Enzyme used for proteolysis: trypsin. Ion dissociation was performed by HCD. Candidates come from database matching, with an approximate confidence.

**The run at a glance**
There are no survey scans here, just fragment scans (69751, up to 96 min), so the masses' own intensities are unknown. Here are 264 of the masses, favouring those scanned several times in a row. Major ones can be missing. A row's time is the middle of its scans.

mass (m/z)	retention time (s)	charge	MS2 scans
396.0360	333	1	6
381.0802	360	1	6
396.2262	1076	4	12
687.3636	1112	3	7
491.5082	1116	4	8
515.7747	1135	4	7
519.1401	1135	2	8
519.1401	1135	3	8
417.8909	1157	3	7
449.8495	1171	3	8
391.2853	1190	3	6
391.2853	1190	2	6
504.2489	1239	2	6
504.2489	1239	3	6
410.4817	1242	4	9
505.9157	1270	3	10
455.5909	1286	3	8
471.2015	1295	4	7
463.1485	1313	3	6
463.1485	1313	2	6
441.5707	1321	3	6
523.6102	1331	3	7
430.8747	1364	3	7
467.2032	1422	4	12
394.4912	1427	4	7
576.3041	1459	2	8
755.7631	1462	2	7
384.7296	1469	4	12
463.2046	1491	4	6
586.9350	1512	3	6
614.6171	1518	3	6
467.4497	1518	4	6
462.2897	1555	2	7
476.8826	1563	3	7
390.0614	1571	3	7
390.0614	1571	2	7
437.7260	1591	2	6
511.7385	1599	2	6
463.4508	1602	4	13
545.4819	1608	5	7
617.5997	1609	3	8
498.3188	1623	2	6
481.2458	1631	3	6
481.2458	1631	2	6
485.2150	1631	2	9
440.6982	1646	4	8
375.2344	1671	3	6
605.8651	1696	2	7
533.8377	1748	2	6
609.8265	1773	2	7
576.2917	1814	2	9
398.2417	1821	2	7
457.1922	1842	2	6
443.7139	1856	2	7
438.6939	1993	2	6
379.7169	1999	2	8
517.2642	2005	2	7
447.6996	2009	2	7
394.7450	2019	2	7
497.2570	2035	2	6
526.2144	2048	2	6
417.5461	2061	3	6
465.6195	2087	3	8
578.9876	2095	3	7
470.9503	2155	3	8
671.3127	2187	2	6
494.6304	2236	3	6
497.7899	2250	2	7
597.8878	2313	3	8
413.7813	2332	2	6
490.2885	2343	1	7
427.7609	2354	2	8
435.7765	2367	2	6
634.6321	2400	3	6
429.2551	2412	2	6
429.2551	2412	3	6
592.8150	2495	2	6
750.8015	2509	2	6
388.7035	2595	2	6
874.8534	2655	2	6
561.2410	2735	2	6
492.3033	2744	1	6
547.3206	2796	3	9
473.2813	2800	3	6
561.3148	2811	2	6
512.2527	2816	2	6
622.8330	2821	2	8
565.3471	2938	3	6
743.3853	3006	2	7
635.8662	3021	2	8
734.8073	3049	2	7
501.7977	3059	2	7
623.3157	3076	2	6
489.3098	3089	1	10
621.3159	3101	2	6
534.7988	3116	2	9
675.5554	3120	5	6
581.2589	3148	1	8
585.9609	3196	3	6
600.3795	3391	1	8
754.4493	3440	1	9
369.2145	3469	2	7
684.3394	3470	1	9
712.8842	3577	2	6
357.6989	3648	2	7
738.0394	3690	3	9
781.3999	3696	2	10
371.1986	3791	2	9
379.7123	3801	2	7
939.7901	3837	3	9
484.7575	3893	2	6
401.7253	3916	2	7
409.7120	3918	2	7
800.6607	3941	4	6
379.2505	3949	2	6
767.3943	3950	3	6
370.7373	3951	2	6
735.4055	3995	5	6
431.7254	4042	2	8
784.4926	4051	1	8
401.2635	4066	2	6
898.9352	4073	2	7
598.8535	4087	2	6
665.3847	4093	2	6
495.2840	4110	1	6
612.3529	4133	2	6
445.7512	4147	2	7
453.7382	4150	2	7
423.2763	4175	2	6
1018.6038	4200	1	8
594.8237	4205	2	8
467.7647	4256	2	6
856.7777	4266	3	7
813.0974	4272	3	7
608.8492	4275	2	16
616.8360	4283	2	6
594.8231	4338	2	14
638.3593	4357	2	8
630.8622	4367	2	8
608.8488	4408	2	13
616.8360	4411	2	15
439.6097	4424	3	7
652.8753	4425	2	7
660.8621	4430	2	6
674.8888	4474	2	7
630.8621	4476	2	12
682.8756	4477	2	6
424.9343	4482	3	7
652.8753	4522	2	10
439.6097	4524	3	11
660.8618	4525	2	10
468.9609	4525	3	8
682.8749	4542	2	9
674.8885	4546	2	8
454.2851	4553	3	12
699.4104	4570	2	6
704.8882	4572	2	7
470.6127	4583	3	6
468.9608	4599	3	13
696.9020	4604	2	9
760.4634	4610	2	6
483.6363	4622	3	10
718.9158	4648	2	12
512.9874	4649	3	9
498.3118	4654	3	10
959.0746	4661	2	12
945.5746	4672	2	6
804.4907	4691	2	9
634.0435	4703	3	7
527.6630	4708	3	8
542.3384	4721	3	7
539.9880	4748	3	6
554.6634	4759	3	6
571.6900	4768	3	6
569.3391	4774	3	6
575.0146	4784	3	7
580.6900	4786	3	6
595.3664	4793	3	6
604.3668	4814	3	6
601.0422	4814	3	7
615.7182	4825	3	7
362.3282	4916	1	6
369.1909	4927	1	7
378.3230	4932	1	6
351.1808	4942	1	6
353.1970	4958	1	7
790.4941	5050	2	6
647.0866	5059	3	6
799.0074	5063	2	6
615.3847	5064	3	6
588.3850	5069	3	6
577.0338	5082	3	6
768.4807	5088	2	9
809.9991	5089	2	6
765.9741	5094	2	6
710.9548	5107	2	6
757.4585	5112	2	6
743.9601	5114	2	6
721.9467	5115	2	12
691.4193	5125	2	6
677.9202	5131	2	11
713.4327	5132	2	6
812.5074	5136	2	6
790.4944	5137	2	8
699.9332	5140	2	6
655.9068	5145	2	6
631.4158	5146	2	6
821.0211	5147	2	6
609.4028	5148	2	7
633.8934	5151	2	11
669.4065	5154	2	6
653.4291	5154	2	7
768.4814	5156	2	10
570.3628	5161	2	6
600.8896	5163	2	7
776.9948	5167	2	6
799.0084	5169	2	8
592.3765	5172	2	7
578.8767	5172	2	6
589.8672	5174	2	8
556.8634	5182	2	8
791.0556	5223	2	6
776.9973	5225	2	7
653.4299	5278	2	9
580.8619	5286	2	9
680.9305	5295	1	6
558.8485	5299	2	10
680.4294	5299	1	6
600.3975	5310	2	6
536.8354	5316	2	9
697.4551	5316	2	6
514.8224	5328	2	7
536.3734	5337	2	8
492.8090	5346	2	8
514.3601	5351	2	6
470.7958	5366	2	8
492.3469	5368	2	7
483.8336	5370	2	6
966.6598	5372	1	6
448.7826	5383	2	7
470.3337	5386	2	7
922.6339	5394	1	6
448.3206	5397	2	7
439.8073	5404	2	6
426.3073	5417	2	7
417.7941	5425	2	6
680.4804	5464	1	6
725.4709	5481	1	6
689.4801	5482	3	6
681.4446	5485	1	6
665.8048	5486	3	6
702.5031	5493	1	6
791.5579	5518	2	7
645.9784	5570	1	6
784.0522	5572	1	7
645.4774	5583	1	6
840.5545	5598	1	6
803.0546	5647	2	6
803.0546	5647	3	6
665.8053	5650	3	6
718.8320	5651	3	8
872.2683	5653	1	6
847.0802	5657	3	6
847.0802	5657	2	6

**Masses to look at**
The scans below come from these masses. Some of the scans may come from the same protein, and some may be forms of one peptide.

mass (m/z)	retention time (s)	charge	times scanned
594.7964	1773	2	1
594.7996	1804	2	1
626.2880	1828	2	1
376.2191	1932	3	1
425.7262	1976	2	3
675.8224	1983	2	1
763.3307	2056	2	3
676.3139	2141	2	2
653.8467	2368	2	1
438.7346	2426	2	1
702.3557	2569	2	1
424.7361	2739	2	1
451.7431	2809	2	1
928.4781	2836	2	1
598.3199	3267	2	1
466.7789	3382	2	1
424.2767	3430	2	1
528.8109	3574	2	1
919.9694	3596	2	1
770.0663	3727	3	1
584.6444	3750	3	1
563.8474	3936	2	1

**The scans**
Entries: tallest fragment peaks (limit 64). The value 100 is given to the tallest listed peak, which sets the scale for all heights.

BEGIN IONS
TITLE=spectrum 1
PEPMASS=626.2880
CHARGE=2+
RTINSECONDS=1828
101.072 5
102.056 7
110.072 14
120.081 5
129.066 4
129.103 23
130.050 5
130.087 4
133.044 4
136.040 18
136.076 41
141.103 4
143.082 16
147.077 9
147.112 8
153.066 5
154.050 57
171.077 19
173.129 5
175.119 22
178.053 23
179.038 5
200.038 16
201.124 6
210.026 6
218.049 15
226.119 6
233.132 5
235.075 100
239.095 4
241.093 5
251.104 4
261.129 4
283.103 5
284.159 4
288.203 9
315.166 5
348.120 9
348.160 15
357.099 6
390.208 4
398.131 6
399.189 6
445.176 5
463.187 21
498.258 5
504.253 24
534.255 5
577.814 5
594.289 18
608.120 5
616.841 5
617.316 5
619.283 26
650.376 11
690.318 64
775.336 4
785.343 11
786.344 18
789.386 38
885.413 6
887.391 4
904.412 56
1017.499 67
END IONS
Ions assigned: 175.12: y1 +R | 390.21: y4 +SGA | 504.25: y5 +N | 619.28: y6 +D | 690.32: y7 +A | 789.39: y8 +V | 904.41: y9 +D | 1017.50: y10 +L | 235.08: b2 +SM(ox) | 348.16: b3 +L | 463.19: b4 +D | 887.39: y9-NH3 | 171.08: b2-CH4SO | 284.16: b3-CH4SO | 399.19: b4-CH4SO | 445.18: b4-H2O | 498.26: b5-CH4SO | 594.29: parent-CH4SO++ | 101.07: internal GA-CO | 129.07: internal GA | 233.13: internal M(ox)L-CO | 261.13: internal M(ox)L
Peptide candidates: {"SM(ox)LDVADNSGAR": "firm, 99%"}

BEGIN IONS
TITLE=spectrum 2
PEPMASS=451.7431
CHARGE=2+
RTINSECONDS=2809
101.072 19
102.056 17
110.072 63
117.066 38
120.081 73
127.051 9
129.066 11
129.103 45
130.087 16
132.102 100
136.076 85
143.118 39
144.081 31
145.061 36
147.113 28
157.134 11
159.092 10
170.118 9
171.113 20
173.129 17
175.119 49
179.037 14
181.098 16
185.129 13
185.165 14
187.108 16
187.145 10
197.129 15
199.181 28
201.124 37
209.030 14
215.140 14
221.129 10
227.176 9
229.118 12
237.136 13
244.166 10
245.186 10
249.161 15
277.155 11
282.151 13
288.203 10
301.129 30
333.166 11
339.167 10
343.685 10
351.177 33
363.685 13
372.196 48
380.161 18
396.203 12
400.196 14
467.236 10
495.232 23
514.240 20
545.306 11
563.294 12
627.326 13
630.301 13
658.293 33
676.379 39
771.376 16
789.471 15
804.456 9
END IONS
Ions assigned: 132.10: y1 +L | 245.19: y2 +L | 545.31: y4 +HY | 145.06: b2 +GS | 495.23: b5 +NVH | 658.29: b6 +Y | 771.38: b7 +L | 227.18: y2-H2O | 127.05: b2-H2O | 117.07: a2 | 467.24: a5 | 630.30: a6 | 351.18: internal NVH | 400.20: internal VHY | 514.24: internal NVHY | 110.07: H immonium | 136.08: Y immonium
Peptide candidates: {"GSNVHYLL": "good, 95%"}

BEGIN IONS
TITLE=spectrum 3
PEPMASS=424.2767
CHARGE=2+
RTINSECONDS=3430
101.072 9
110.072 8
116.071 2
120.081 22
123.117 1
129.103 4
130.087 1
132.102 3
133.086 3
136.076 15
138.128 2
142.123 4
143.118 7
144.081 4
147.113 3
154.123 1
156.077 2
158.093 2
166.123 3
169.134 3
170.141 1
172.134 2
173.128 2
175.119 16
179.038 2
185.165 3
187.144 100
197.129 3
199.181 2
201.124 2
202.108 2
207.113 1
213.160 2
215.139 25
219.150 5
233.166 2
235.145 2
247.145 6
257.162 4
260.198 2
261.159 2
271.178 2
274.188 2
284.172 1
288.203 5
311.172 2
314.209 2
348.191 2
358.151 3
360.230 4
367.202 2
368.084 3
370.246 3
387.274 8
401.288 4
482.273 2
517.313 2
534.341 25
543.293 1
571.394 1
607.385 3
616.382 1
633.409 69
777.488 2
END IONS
Ions assigned: 175.12: y1 +R | 274.19: y2 +V | 387.27: y3 +L | 534.34: y4 +F | 633.41: y5 +V | 215.14: b2 +TI | 314.21: b3 +V | 158.09: y1-NH3 | 257.16: y2-NH3 | 370.25: y3-NH3 | 517.31: y4-NH3 | 616.38: y5-NH3 | 197.13: b2-H2O | 187.14: a2 | 185.17: internal IV-CO | 213.16: internal IV | 219.15: internal VF-CO | 233.17: internal FL-CO | 247.15: internal VF | 261.16: internal FL | 360.23: internal IVF | 120.08: F immonium
Peptide candidates: {"TIVFLVR": "firm, 99%"}

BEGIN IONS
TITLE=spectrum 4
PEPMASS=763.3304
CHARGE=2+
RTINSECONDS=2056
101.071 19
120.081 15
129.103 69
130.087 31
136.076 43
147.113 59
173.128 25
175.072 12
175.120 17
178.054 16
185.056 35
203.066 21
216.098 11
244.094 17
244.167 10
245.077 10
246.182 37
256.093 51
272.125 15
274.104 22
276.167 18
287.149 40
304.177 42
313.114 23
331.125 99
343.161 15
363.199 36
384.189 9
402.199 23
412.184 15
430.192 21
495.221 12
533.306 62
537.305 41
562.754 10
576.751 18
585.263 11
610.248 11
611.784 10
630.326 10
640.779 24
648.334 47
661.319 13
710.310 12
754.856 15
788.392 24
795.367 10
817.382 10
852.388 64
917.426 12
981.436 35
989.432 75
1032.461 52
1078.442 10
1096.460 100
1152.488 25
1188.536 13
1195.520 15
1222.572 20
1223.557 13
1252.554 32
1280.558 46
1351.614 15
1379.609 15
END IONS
Ions assigned: 175.12: y1 +R | 276.17: y2 +T | 363.20: y3 +S | 533.31: y5 +GL | 648.33: y6 +N(deam) | 795.37: y7 +M(ox) | 852.39: y8 +G | 981.44: y9 +E | 1096.46: y10 +D | 1195.52: y11 +V | 1252.55: y12 +G | 203.07: b2 +DS | 274.10: b3 +A | 331.13: b4 +G | 430.19: b5 +V | 630.33: y6-H2O | 788.39: y8-CH4SO | 1032.46: y10-CH4SO | 1078.44: y10-H2O | 185.06: b2-H2O | 256.09: b3-H2O | 313.11: b4-H2O | 412.18: b5-H2O | 175.07: a2 | 402.20: a5 | 216.10: internal SAG | 245.08: internal DE | 272.13: internal GVD | 343.16: internal AGVD
Peptide candidates: {"DSAGVDEGM(ox)N(deam)GLSTR": "firm, 99%"}

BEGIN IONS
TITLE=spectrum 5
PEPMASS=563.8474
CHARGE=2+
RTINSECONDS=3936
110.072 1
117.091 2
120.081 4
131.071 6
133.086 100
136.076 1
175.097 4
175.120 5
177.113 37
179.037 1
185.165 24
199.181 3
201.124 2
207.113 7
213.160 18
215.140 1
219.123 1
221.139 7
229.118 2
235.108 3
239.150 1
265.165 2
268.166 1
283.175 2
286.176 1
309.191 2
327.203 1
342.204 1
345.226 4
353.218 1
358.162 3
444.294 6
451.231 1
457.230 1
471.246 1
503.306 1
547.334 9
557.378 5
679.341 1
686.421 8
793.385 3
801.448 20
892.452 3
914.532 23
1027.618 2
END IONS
Ions assigned: 175.12: y1 +R | 345.23: y3 +AV | 444.29: y4 +V | 557.38: y5 +L | 686.42: y6 +E | 801.45: y7 +D | 914.53: y8 +I | 1027.62: y9 +L | 213.16: b2 +VL | 185.17: a2 | 342.20: internal LID | 358.16: internal IDE | 457.23: internal DELV | 471.25: internal LIDE
Peptide candidates: {"VLIDELVAVR": "firm, 99%"}

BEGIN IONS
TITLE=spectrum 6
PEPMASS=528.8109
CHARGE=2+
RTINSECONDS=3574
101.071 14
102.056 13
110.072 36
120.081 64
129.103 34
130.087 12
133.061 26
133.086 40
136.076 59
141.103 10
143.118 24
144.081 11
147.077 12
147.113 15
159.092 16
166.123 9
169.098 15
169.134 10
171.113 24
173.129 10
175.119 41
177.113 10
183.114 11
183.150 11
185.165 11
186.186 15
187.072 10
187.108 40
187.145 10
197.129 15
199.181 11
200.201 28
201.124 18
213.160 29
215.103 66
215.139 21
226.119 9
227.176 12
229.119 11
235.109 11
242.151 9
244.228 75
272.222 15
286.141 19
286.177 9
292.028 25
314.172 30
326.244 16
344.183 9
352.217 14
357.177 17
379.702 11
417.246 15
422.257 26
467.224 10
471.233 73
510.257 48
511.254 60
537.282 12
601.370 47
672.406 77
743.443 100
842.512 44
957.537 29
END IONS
Ions assigned: 175.12: y1 +R | 417.25: y3 +LE | 601.37: y5 +AL | 672.41: y6 +A | 743.44: y7 +A | 842.51: y8 +V | 957.54: y9 +D | 215.10: b2 +VD | 314.17: b3 +V | 187.11: a2 | 286.18: a3 | 242.15: internal VAA | 286.14: internal DVA | 357.18: internal DVAA | 102.06: E immonium
Peptide candidates: {"VDVAAALLER": "firm, 99%"}

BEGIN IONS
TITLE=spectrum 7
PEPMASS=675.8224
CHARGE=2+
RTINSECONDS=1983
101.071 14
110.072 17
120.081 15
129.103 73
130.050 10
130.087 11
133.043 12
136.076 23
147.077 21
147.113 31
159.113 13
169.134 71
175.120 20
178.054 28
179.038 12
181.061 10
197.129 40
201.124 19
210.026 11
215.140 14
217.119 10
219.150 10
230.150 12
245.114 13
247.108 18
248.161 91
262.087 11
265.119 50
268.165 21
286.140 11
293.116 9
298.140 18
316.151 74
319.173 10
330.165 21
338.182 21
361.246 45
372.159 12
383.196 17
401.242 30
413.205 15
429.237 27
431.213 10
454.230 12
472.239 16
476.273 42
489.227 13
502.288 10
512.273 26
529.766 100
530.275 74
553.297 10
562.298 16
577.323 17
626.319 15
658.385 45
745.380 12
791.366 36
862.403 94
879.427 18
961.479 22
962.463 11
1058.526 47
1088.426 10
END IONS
Ions assigned: 175.12: y1 +R | 319.17: y3 +SG | 562.30: y6 +GSV | 791.37: y8 +DN | 862.40: y9 +A | 961.48: y10 +V | 1058.53: y11 +P | 529.77: y11++ | 293.12: b2 +EY | 330.17: y7-NH3++ | 472.24: y10-H2O++ | 372.16: b3-H2O | 265.12: a2 | 268.17: internal PVA | 286.14: internal VAD | 383.20: internal PVAD | 136.08: Y immonium
Peptide candidates: {"EYPVADNGSVSGR": "firm, 99%"}

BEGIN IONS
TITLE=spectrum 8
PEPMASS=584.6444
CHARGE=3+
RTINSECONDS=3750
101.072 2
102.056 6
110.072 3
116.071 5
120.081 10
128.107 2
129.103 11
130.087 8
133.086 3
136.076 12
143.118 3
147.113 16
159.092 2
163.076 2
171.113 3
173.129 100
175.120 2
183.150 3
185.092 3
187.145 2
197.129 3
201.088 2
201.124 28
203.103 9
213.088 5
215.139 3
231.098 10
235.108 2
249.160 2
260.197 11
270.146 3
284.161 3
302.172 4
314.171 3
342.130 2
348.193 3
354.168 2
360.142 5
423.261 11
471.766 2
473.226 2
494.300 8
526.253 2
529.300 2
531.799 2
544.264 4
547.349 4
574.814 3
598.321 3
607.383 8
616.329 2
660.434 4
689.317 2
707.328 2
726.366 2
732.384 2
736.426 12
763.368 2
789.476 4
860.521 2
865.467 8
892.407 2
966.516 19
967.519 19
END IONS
Ions assigned: 147.11: y1 +K | 260.20: y2 +L | 187.15: y3++ +L | 547.35: y5 +SS | 660.43: y6 +I | 789.48: y7 +E | 860.52: y8 +A | 529.30: b5 | 616.33: b6 +S | 763.37: b7 +M(ox) | 892.41: b8 +E | 129.10: y1-H2O | 130.09: y1-NH3 | 270.15: b3-NH3 | 598.32: b6-H2O | 473.23: b9-H2O++ | 102.06: E immonium
Peptide candidates: {"KASLESM(ox)EAEISSLLK": "firm, 99%"}

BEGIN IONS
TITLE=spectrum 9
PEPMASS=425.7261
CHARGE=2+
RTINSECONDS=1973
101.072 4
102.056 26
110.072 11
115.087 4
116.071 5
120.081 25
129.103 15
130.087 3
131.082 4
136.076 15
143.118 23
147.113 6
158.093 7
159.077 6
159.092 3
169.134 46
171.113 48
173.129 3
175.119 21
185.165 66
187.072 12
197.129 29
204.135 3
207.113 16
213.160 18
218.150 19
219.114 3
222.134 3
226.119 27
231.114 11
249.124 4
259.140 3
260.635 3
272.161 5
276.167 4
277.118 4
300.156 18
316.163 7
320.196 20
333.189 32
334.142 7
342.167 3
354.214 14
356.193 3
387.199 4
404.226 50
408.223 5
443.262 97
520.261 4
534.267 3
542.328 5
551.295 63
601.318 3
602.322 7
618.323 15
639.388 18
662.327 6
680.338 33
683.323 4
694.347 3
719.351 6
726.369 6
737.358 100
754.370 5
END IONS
Ions assigned: 175.12: y1 +R | 276.17: y2 +T | 333.19: y3 +G | 404.23: y4 +A | 551.30: y5 +F | 680.34: y6 +E | 737.36: y7 +G | 171.11: b2 +LG | 300.16: b3 +E | 158.09: y1-NH3 | 259.14: y2-NH3 | 316.16: y3-NH3 | 387.20: y4-NH3 | 534.27: y5-NH3 | 662.33: y6-H2O | 719.35: y7-H2O | 143.12: a2 | 272.16: a3 | 131.08: internal GT-CO | 159.08: internal GT | 187.07: internal GE | 219.11: internal FA | 249.12: internal EF-CO | 277.12: internal EF | 334.14: internal GEF | 102.06: E immonium | 120.08: F immonium
Peptide candidates: {"LGEFAGTR": "firm, 99%"}

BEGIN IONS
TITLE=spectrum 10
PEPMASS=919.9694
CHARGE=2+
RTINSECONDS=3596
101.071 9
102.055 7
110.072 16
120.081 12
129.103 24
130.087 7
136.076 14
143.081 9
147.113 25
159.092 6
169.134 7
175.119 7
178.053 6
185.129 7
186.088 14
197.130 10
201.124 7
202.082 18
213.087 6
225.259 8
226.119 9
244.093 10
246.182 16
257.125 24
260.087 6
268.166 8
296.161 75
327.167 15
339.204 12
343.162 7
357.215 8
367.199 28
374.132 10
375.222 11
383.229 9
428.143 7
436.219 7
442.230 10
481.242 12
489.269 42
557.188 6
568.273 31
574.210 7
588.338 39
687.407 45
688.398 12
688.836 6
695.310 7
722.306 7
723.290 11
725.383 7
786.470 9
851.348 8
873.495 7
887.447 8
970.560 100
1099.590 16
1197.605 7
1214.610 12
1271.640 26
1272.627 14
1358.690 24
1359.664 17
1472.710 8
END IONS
Ions assigned: 147.11: y1 +K | 246.18: y2 +V | 375.22: y3 +E | 489.27: y4 +N | 588.34: y5 +V | 687.41: y6 +V | 786.47: y7 +V | 873.50: y8 +S | 970.56: y9 +P | 1099.59: y10 +E | 1214.61: y11 +D | 1271.64: y12 +G | 1358.69: y13 +S | 1472.71: y14 +N | 296.16: b3 +(pyro)-QIA | 367.20: b4 +A | 481.24: b5 +N | 568.27: b6 +S | 129.10: y1-H2O | 130.09: y1-NH3 | 357.22: y3-H2O | 1197.61: y11-NH3 | 722.31: b8-H2O | 723.29: b8-NH3 | 851.35: b9-H2O | 197.13: a2 | 268.17: a3 | 339.20: a4 | 143.08: internal AA | 185.13: internal IA | 186.09: internal AN | 202.08: internal NS | 244.09: internal NE | 257.13: internal AAN | 260.09: internal SGD | 343.16: internal VNE | 374.13: internal NSGD | 383.23: internal PSVV | 442.23: internal VVNE | 101.07: Q immonium | 102.06: E immonium
Peptide candidates: {"(pyro)-QIAANSGDEPSVVVNEVK": "firm, 99%"}

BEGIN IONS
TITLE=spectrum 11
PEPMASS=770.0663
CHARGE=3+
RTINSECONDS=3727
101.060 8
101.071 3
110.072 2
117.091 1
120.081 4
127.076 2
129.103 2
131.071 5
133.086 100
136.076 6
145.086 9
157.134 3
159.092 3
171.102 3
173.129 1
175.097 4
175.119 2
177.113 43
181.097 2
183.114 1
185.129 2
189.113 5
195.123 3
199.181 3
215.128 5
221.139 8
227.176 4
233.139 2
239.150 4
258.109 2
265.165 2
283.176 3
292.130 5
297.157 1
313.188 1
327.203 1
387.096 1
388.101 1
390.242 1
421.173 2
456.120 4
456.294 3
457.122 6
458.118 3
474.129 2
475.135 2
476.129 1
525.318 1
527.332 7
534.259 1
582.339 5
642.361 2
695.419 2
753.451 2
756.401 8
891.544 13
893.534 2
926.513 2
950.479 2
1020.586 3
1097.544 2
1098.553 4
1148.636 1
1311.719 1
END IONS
Ions assigned: 175.12: y1 +R | 456.29: y4 +PAL | 527.33: y5 +A | 642.36: y6 +D | 756.40: y7 +N | 926.51: y9 +GI | 1098.55: y11 +GD | 185.13: b2 +AL | 313.19: b3 +Q | 950.48: b10 | 1097.54: b11 +F | 157.13: a2 | 101.07: Q immonium | 110.07: H immonium | 120.08: F immonium
Peptide candidates: {"ALQAN(deam)GHTVGFLGDGINDAPALR": "fair, 80%", "anything else": "speculative, 20%"}

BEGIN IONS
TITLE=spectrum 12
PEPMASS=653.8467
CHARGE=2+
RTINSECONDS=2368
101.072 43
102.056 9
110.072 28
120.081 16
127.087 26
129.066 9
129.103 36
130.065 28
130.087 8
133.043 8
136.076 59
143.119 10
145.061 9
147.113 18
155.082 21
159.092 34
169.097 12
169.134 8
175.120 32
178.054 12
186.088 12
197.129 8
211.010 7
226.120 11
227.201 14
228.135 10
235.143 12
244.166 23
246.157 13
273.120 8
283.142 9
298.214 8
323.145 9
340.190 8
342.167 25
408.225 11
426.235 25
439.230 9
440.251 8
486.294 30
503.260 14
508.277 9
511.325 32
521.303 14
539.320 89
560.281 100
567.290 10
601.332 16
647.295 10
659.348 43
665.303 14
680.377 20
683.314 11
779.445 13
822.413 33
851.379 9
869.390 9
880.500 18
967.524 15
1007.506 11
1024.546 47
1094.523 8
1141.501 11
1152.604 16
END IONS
Ions assigned: 175.12: y1 +R | 439.23: y3 +TY | 567.29: y4 +Q | 680.38: y5 +L | 779.45: y6 +V | 880.50: y7 +T | 967.52: y8 +S | 1024.55: y9 +G | 1152.60: y10 +Q | 155.08: b2 +GP | 283.14: b3 +Q | 127.09: a2 | 273.12: internal QGS | 101.07: Q immonium | 136.08: Y immonium
Peptide candidates: {"GPQGSTVLQTYR": "firm, 99%"}

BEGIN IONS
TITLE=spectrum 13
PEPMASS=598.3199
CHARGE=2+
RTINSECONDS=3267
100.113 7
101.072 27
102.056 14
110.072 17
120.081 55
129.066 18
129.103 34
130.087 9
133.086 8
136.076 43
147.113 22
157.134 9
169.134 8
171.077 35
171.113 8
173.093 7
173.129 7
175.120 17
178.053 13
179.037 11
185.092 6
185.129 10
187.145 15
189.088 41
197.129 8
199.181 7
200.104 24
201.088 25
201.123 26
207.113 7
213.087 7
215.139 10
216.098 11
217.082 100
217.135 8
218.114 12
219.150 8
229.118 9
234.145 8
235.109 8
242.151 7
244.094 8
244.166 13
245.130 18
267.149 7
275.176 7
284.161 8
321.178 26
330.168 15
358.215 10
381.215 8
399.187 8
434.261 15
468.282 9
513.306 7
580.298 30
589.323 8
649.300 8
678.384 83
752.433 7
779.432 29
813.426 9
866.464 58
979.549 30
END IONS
Ions assigned: 147.11: y1 +K | 234.15: y2 +S | 321.18: y3 +S | 434.26: y4 +L | 678.38: y6 +PF | 779.43: y7 +T | 866.46: y8 +S | 979.55: y9 +L | 217.08: b2 +TD | 330.17: b3 +L | 129.10: y1-H2O | 130.09: y1-NH3 | 381.22: y7-H2O++ | 399.19: b4-H2O | 189.09: a2 | 173.13: internal LS-CO | 201.12: internal LS | 217.14: internal PF-CO | 229.12: internal DL | 245.13: internal PF | 358.22: internal PFL | 120.08: F immonium
Peptide candidates: {"TDLSTPFLSSK": "firm, 99%"}

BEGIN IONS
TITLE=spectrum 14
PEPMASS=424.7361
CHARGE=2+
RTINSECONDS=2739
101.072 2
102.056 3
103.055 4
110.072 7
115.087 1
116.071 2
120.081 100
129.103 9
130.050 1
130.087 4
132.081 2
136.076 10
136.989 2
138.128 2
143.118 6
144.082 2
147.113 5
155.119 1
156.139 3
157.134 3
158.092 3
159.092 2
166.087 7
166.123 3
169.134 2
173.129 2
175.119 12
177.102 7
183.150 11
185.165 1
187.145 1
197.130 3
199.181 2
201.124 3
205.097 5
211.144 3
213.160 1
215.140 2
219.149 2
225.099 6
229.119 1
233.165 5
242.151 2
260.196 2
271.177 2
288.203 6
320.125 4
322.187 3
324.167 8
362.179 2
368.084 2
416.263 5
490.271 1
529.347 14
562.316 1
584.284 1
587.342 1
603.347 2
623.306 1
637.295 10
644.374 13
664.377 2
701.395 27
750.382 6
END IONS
Ions assigned: 175.12: y1 +R | 288.20: y2 +I | 416.26: y3 +Q | 529.35: y4 +L | 644.37: y5 +D | 701.40: y6 +G | 205.10: b2 +FG | 320.13: b3 +D | 158.09: y1-NH3 | 271.18: y2-NH3 | 177.10: a2 | 201.12: internal DL-CO | 229.12: internal DL | 242.15: internal LQ | 101.07: Q immonium | 120.08: F immonium
Peptide candidates: {"FGDLQIR": "firm, 99%"}

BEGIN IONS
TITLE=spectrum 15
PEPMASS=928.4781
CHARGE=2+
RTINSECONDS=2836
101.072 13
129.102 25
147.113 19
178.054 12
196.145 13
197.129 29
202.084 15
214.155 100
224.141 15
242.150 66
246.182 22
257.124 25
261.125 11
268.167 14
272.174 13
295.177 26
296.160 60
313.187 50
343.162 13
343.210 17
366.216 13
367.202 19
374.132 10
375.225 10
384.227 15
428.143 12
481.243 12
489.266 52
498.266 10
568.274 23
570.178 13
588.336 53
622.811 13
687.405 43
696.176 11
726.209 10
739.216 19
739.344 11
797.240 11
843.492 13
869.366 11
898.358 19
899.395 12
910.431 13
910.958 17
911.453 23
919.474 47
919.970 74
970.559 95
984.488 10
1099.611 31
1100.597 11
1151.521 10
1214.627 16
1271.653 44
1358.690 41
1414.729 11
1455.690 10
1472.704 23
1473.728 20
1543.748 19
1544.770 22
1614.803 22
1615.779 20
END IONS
Compared with scan 10, the neutral mass is about 17.02 Da heavier. The peaks in common include scan 10's y4, y5, y6, y9, y10, y11, y12 and y13. Moved by the same mass: that scan's b3 to 313.19, b4 to 384.23, b5 to 498.27.
Ions assigned: 147.11: y1 +K | 246.18: y2 +V | 375.23: y3 +E | 489.27: y4 +N | 588.34: y5 +V | 687.41: y6 +V | 970.56: y9 +PSV | 1099.61: y10 +E | 1214.63: y11 +D | 1271.65: y12 +G | 1358.69: y13 +S | 1543.75: y15 +AN | 1614.80: y16 +A | 242.15: b2 +QI | 313.19: b3 +A | 384.23: b4 +A | 498.27: b5 +N | 129.10: y1-H2O | 1455.69: y14-NH3 | 224.14: b2-H2O | 295.18: b3-H2O | 296.16: b3-NH3 | 366.22: b4-H2O | 367.20: b4-NH3 | 481.24: b5-NH3 | 568.27: b6-NH3 | 739.34: b8-H2O | 869.37: b9-NH3 | 101.07: a1 | 214.16: a2 | 919.47: parent-H2O++ | 919.97: parent-NH3++ | 202.08: internal NS | 257.12: internal AAN | 343.16: internal VNE | 374.13: internal NSGD
Peptide candidates: {"QIAANSGDEPSVVVNEVK": "firm, 99%"}

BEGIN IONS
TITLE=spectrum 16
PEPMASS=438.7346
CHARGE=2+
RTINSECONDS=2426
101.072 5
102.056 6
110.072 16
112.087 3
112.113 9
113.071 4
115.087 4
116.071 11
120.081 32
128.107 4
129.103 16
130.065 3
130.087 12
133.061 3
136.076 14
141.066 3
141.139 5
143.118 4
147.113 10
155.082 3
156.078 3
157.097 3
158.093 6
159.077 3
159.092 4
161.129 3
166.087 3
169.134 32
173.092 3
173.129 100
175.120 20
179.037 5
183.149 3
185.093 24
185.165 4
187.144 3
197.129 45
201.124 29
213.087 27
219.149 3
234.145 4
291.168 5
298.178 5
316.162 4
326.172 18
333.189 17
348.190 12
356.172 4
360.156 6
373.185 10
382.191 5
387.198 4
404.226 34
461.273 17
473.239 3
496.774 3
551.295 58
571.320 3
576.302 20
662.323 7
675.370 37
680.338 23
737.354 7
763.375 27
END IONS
Relative to scan 9, the neutral mass is about 26.02 Da heavier. The peaks in common include that scan's y1, y3, y4, y5, y6 and y7. Shifted by that mass: that scan's b2 to 197.13, b3 to 326.17.
Ions assigned: 175.12: y1 +R | 333.19: y3 +GT | 404.23: y4 +A | 551.30: y5 +F | 680.34: y6 +E | 737.35: y7 +G | 197.13: b2 +(+26)-LG | 326.17: b3 +E | 473.24: b4 +F | 158.09: y1-NH3 | 316.16: y3-NH3 | 387.20: y4-NH3 | 662.32: y6-H2O | 112.11: a1 | 169.13: a2 | 298.18: a3 | 102.06: E immonium | 112.09: R-NH3 immonium | 120.08: F immonium
Peptide candidates: {"(+26)-LGEFAGTR": "fair, 70%", "anything else": "speculative, 30%"}

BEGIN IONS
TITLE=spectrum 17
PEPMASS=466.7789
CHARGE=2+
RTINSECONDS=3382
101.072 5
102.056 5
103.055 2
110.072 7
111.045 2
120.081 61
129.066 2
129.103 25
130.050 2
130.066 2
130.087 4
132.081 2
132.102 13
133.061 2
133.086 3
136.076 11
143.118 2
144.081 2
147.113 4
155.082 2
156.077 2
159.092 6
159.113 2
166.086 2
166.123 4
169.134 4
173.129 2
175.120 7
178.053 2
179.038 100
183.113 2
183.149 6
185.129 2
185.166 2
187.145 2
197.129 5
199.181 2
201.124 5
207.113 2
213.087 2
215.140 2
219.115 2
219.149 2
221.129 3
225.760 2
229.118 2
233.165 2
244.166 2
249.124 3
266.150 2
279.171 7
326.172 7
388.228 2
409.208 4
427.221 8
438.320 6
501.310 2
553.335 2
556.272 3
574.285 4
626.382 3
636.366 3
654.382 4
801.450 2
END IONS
Ions assigned: 132.10: y1 +L | 279.17: y2 +F | 553.34: b5 | 654.38: b6 +T | 801.45: b7 +F | 636.37: b6-H2O | 326.17: internal PVE | 427.22: internal PVET | 574.29: internal PVETF | 102.06: E immonium | 120.08: F immonium
Peptide candidates: {"KVPVETFL": "speculative, 25%", "anything else": "fair, 75%"}

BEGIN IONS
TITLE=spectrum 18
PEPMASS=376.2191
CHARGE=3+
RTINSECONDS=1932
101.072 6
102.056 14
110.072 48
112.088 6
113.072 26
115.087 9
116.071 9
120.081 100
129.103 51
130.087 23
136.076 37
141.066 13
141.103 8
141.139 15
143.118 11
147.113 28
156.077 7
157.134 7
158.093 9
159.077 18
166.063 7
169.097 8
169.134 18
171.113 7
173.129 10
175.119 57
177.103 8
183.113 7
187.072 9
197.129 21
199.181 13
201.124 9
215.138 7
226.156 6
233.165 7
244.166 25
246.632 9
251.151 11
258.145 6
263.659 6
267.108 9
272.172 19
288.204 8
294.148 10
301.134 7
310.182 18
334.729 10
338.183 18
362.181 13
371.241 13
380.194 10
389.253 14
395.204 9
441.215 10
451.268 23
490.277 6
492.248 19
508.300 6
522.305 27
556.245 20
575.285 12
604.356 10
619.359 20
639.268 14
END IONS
Ions assigned: 175.12: y1 +R | 338.18: y2 +Y | 451.27: y3 +L | 522.31: y4 +A | 619.36: y5 +P | 310.18: y5++ | 395.20: b3 +KHE | 158.09: y1-NH3 | 490.28: b4-H2O | 362.18: internal HEI-H2O | 380.19: internal HEI | 102.06: E immonium | 110.07: H immonium | 112.09: R-NH3 immonium | 136.08: Y immonium
Peptide candidates: {"KHEIPALYR": "firm, 99%"}

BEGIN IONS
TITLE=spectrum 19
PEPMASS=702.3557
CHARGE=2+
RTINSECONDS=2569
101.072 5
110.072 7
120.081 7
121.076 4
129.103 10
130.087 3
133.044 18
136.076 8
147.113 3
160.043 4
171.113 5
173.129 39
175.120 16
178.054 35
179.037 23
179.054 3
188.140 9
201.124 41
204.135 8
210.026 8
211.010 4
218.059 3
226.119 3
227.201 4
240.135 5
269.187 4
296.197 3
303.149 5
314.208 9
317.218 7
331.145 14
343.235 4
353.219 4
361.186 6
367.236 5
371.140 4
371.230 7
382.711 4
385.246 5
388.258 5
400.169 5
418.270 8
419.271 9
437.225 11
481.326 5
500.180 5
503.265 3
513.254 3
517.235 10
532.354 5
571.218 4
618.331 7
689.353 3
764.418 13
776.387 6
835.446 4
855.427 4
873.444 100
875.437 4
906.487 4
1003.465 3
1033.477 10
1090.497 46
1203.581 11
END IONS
Ions assigned: 175.12: y1 +R | 361.19: y3 +AD | 689.35: y7 | 776.39: y8 +S | 873.44: y9 +P | 437.23: y9++ | 1033.48: y10 +C(cam) | 1090.50: y11 +G | 1203.58: y12 +I | 201.12: b2 +SI | 314.21: b3 +I | 371.23: b4 +G | 855.43: y9-H2O | 296.20: b3-H2O | 353.22: b4-H2O | 513.25: b5-H2O | 173.13: a2 | 343.24: a4 | 171.11: internal IG | 218.06: internal GC(cam) | 331.15: internal IGC(cam) | 133.04: C(cam) immonium
Peptide candidates: {"SIIGC(cam)PSATGVADR": "firm, 99%"}

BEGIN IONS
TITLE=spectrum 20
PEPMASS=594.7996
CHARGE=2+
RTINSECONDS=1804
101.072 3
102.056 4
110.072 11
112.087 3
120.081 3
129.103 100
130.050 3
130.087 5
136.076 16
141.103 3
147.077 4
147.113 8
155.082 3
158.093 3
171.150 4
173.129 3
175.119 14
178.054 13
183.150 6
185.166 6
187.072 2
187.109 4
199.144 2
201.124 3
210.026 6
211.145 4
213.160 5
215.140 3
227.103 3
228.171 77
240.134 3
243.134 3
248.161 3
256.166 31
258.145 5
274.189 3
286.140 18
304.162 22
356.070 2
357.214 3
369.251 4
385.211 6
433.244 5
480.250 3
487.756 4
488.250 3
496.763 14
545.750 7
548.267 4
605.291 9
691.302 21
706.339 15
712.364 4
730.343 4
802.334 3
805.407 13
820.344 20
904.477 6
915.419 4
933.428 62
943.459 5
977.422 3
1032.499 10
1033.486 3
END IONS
Ions assigned: 175.12: y1 +R | 304.16: y2 +E | 691.30: y6 | 820.34: y7 +E | 933.43: y8 +L | 1032.50: y9 +V | 256.17: b2 +(cam)-VV | 369.25: b3 +L | 158.09: y1-NH3 | 802.33: y7-H2O | 915.42: y8-H2O | 129.10: a1 | 228.17: a2 | 185.17: internal VL-CO | 187.07: internal EG | 213.16: internal VL | 215.14: internal LE-CO | 243.13: internal LE | 102.06: E immonium | 112.09: R-NH3 immonium
Peptide candidates: {"(cam)-VVLEGNTDER": "good, 85%", "anything else": "speculative, 15%"}

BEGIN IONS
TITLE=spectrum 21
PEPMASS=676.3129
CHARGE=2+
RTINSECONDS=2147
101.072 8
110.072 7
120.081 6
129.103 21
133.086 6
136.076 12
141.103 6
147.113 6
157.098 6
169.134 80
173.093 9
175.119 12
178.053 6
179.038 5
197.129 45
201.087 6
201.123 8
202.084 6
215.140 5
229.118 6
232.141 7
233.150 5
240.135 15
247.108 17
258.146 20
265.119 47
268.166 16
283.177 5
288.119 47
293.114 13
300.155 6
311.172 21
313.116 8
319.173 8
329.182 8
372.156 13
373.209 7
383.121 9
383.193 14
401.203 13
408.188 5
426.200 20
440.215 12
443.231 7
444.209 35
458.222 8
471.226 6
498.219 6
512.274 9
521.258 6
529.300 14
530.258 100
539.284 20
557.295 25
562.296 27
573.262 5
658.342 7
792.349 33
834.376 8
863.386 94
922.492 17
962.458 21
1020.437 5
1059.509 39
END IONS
Compared with scan 7, the neutral mass is about 0.98 Da heavier. The peaks in common include scan 7's b2, y1, y3 and y6. Shifted by that mass, divided by the ion's charge: that scan's y8 to 792.35, y9 to 863.39, y10 to 962.46, y11 to 1059.51, y11++ to 530.26.
Ions assigned: 175.12: y1 +R | 232.14: y2 +G | 319.17: y3 +S | 562.30: y6 +GSV | 792.35: y8 +DN(deam) | 863.39: y9 +A | 962.46: y10 +V | 1059.51: y11 +P | 530.26: y11++ | 293.11: b2 +EY | 521.26: y11-H2O++ | 372.16: b3-H2O | 471.23: b4-H2O | 265.12: a2 | 169.13: internal PV-CO | 197.13: internal PV | 268.17: internal PVA | 383.19: internal PVAD | 498.22: internal PVADN(deam) | 136.08: Y immonium
Peptide candidates: {"EYPVADN(deam)GSVSGR": "firm, 98%"}

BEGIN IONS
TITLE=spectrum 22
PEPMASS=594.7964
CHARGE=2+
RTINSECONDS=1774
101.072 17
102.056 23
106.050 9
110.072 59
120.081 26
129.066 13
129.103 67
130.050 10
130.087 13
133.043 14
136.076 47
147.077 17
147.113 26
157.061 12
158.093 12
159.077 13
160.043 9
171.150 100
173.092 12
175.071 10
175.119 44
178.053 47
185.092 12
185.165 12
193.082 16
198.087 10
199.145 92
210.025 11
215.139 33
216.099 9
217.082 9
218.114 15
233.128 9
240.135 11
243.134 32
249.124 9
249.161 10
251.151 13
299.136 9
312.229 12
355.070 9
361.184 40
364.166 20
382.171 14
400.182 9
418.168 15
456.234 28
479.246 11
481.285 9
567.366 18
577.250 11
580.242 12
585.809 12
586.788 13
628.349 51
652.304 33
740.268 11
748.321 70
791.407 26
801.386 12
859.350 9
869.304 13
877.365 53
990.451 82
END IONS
Ions assigned: 175.12: y1 +R | 361.18: y2 +E(cam) | 748.32: y6 | 877.37: y7 +E | 990.45: y8 +L | 199.15: b2 +VV | 312.23: b3 +L | 158.09: y1-NH3 | 859.35: y7-H2O | 171.15: a2 | 102.06: E immonium
Peptide candidates: {"VVLEGNTDE(cam)R": "fair, 75%", "anything else": "speculative, 25%"}

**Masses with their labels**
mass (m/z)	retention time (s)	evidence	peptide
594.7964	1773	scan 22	VVLEGNTDE(cam)R (uncertain)
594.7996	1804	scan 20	(cam)-VVLEGNTDER
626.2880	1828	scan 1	SM(ox)LDVADNSGAR
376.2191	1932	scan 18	KHEIPALYR
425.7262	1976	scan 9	LGEFAGTR
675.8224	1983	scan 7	EYPVADNGSVSGR
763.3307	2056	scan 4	DSAGVDEGM(ox)N(deam)GLSTR
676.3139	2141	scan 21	EYPVADN(deam)GSVSGR
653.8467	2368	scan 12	GPQGSTVLQTYR
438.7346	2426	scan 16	(+26)-LGEFAGTR (uncertain)
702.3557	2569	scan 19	SIIGC(cam)PSATGVADR
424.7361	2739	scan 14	FGDLQIR
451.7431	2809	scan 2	GSNVHYLL
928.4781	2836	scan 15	QIAANSGDEPSVVVNEVK
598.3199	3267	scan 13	TDLSTPFLSSK
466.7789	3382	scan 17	KVPVETFL (only a guess)
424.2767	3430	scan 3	TIVFLVR
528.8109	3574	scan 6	VDVAAALLER
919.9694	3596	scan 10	(pyro)-QIAANSGDEPSVVVNEVK
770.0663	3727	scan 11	ALQAN(deam)GHTVGFLGDGINDAPALR (uncertain)
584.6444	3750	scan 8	KASLESM(ox)EAEISSLLK
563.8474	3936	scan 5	VLIDELVAVR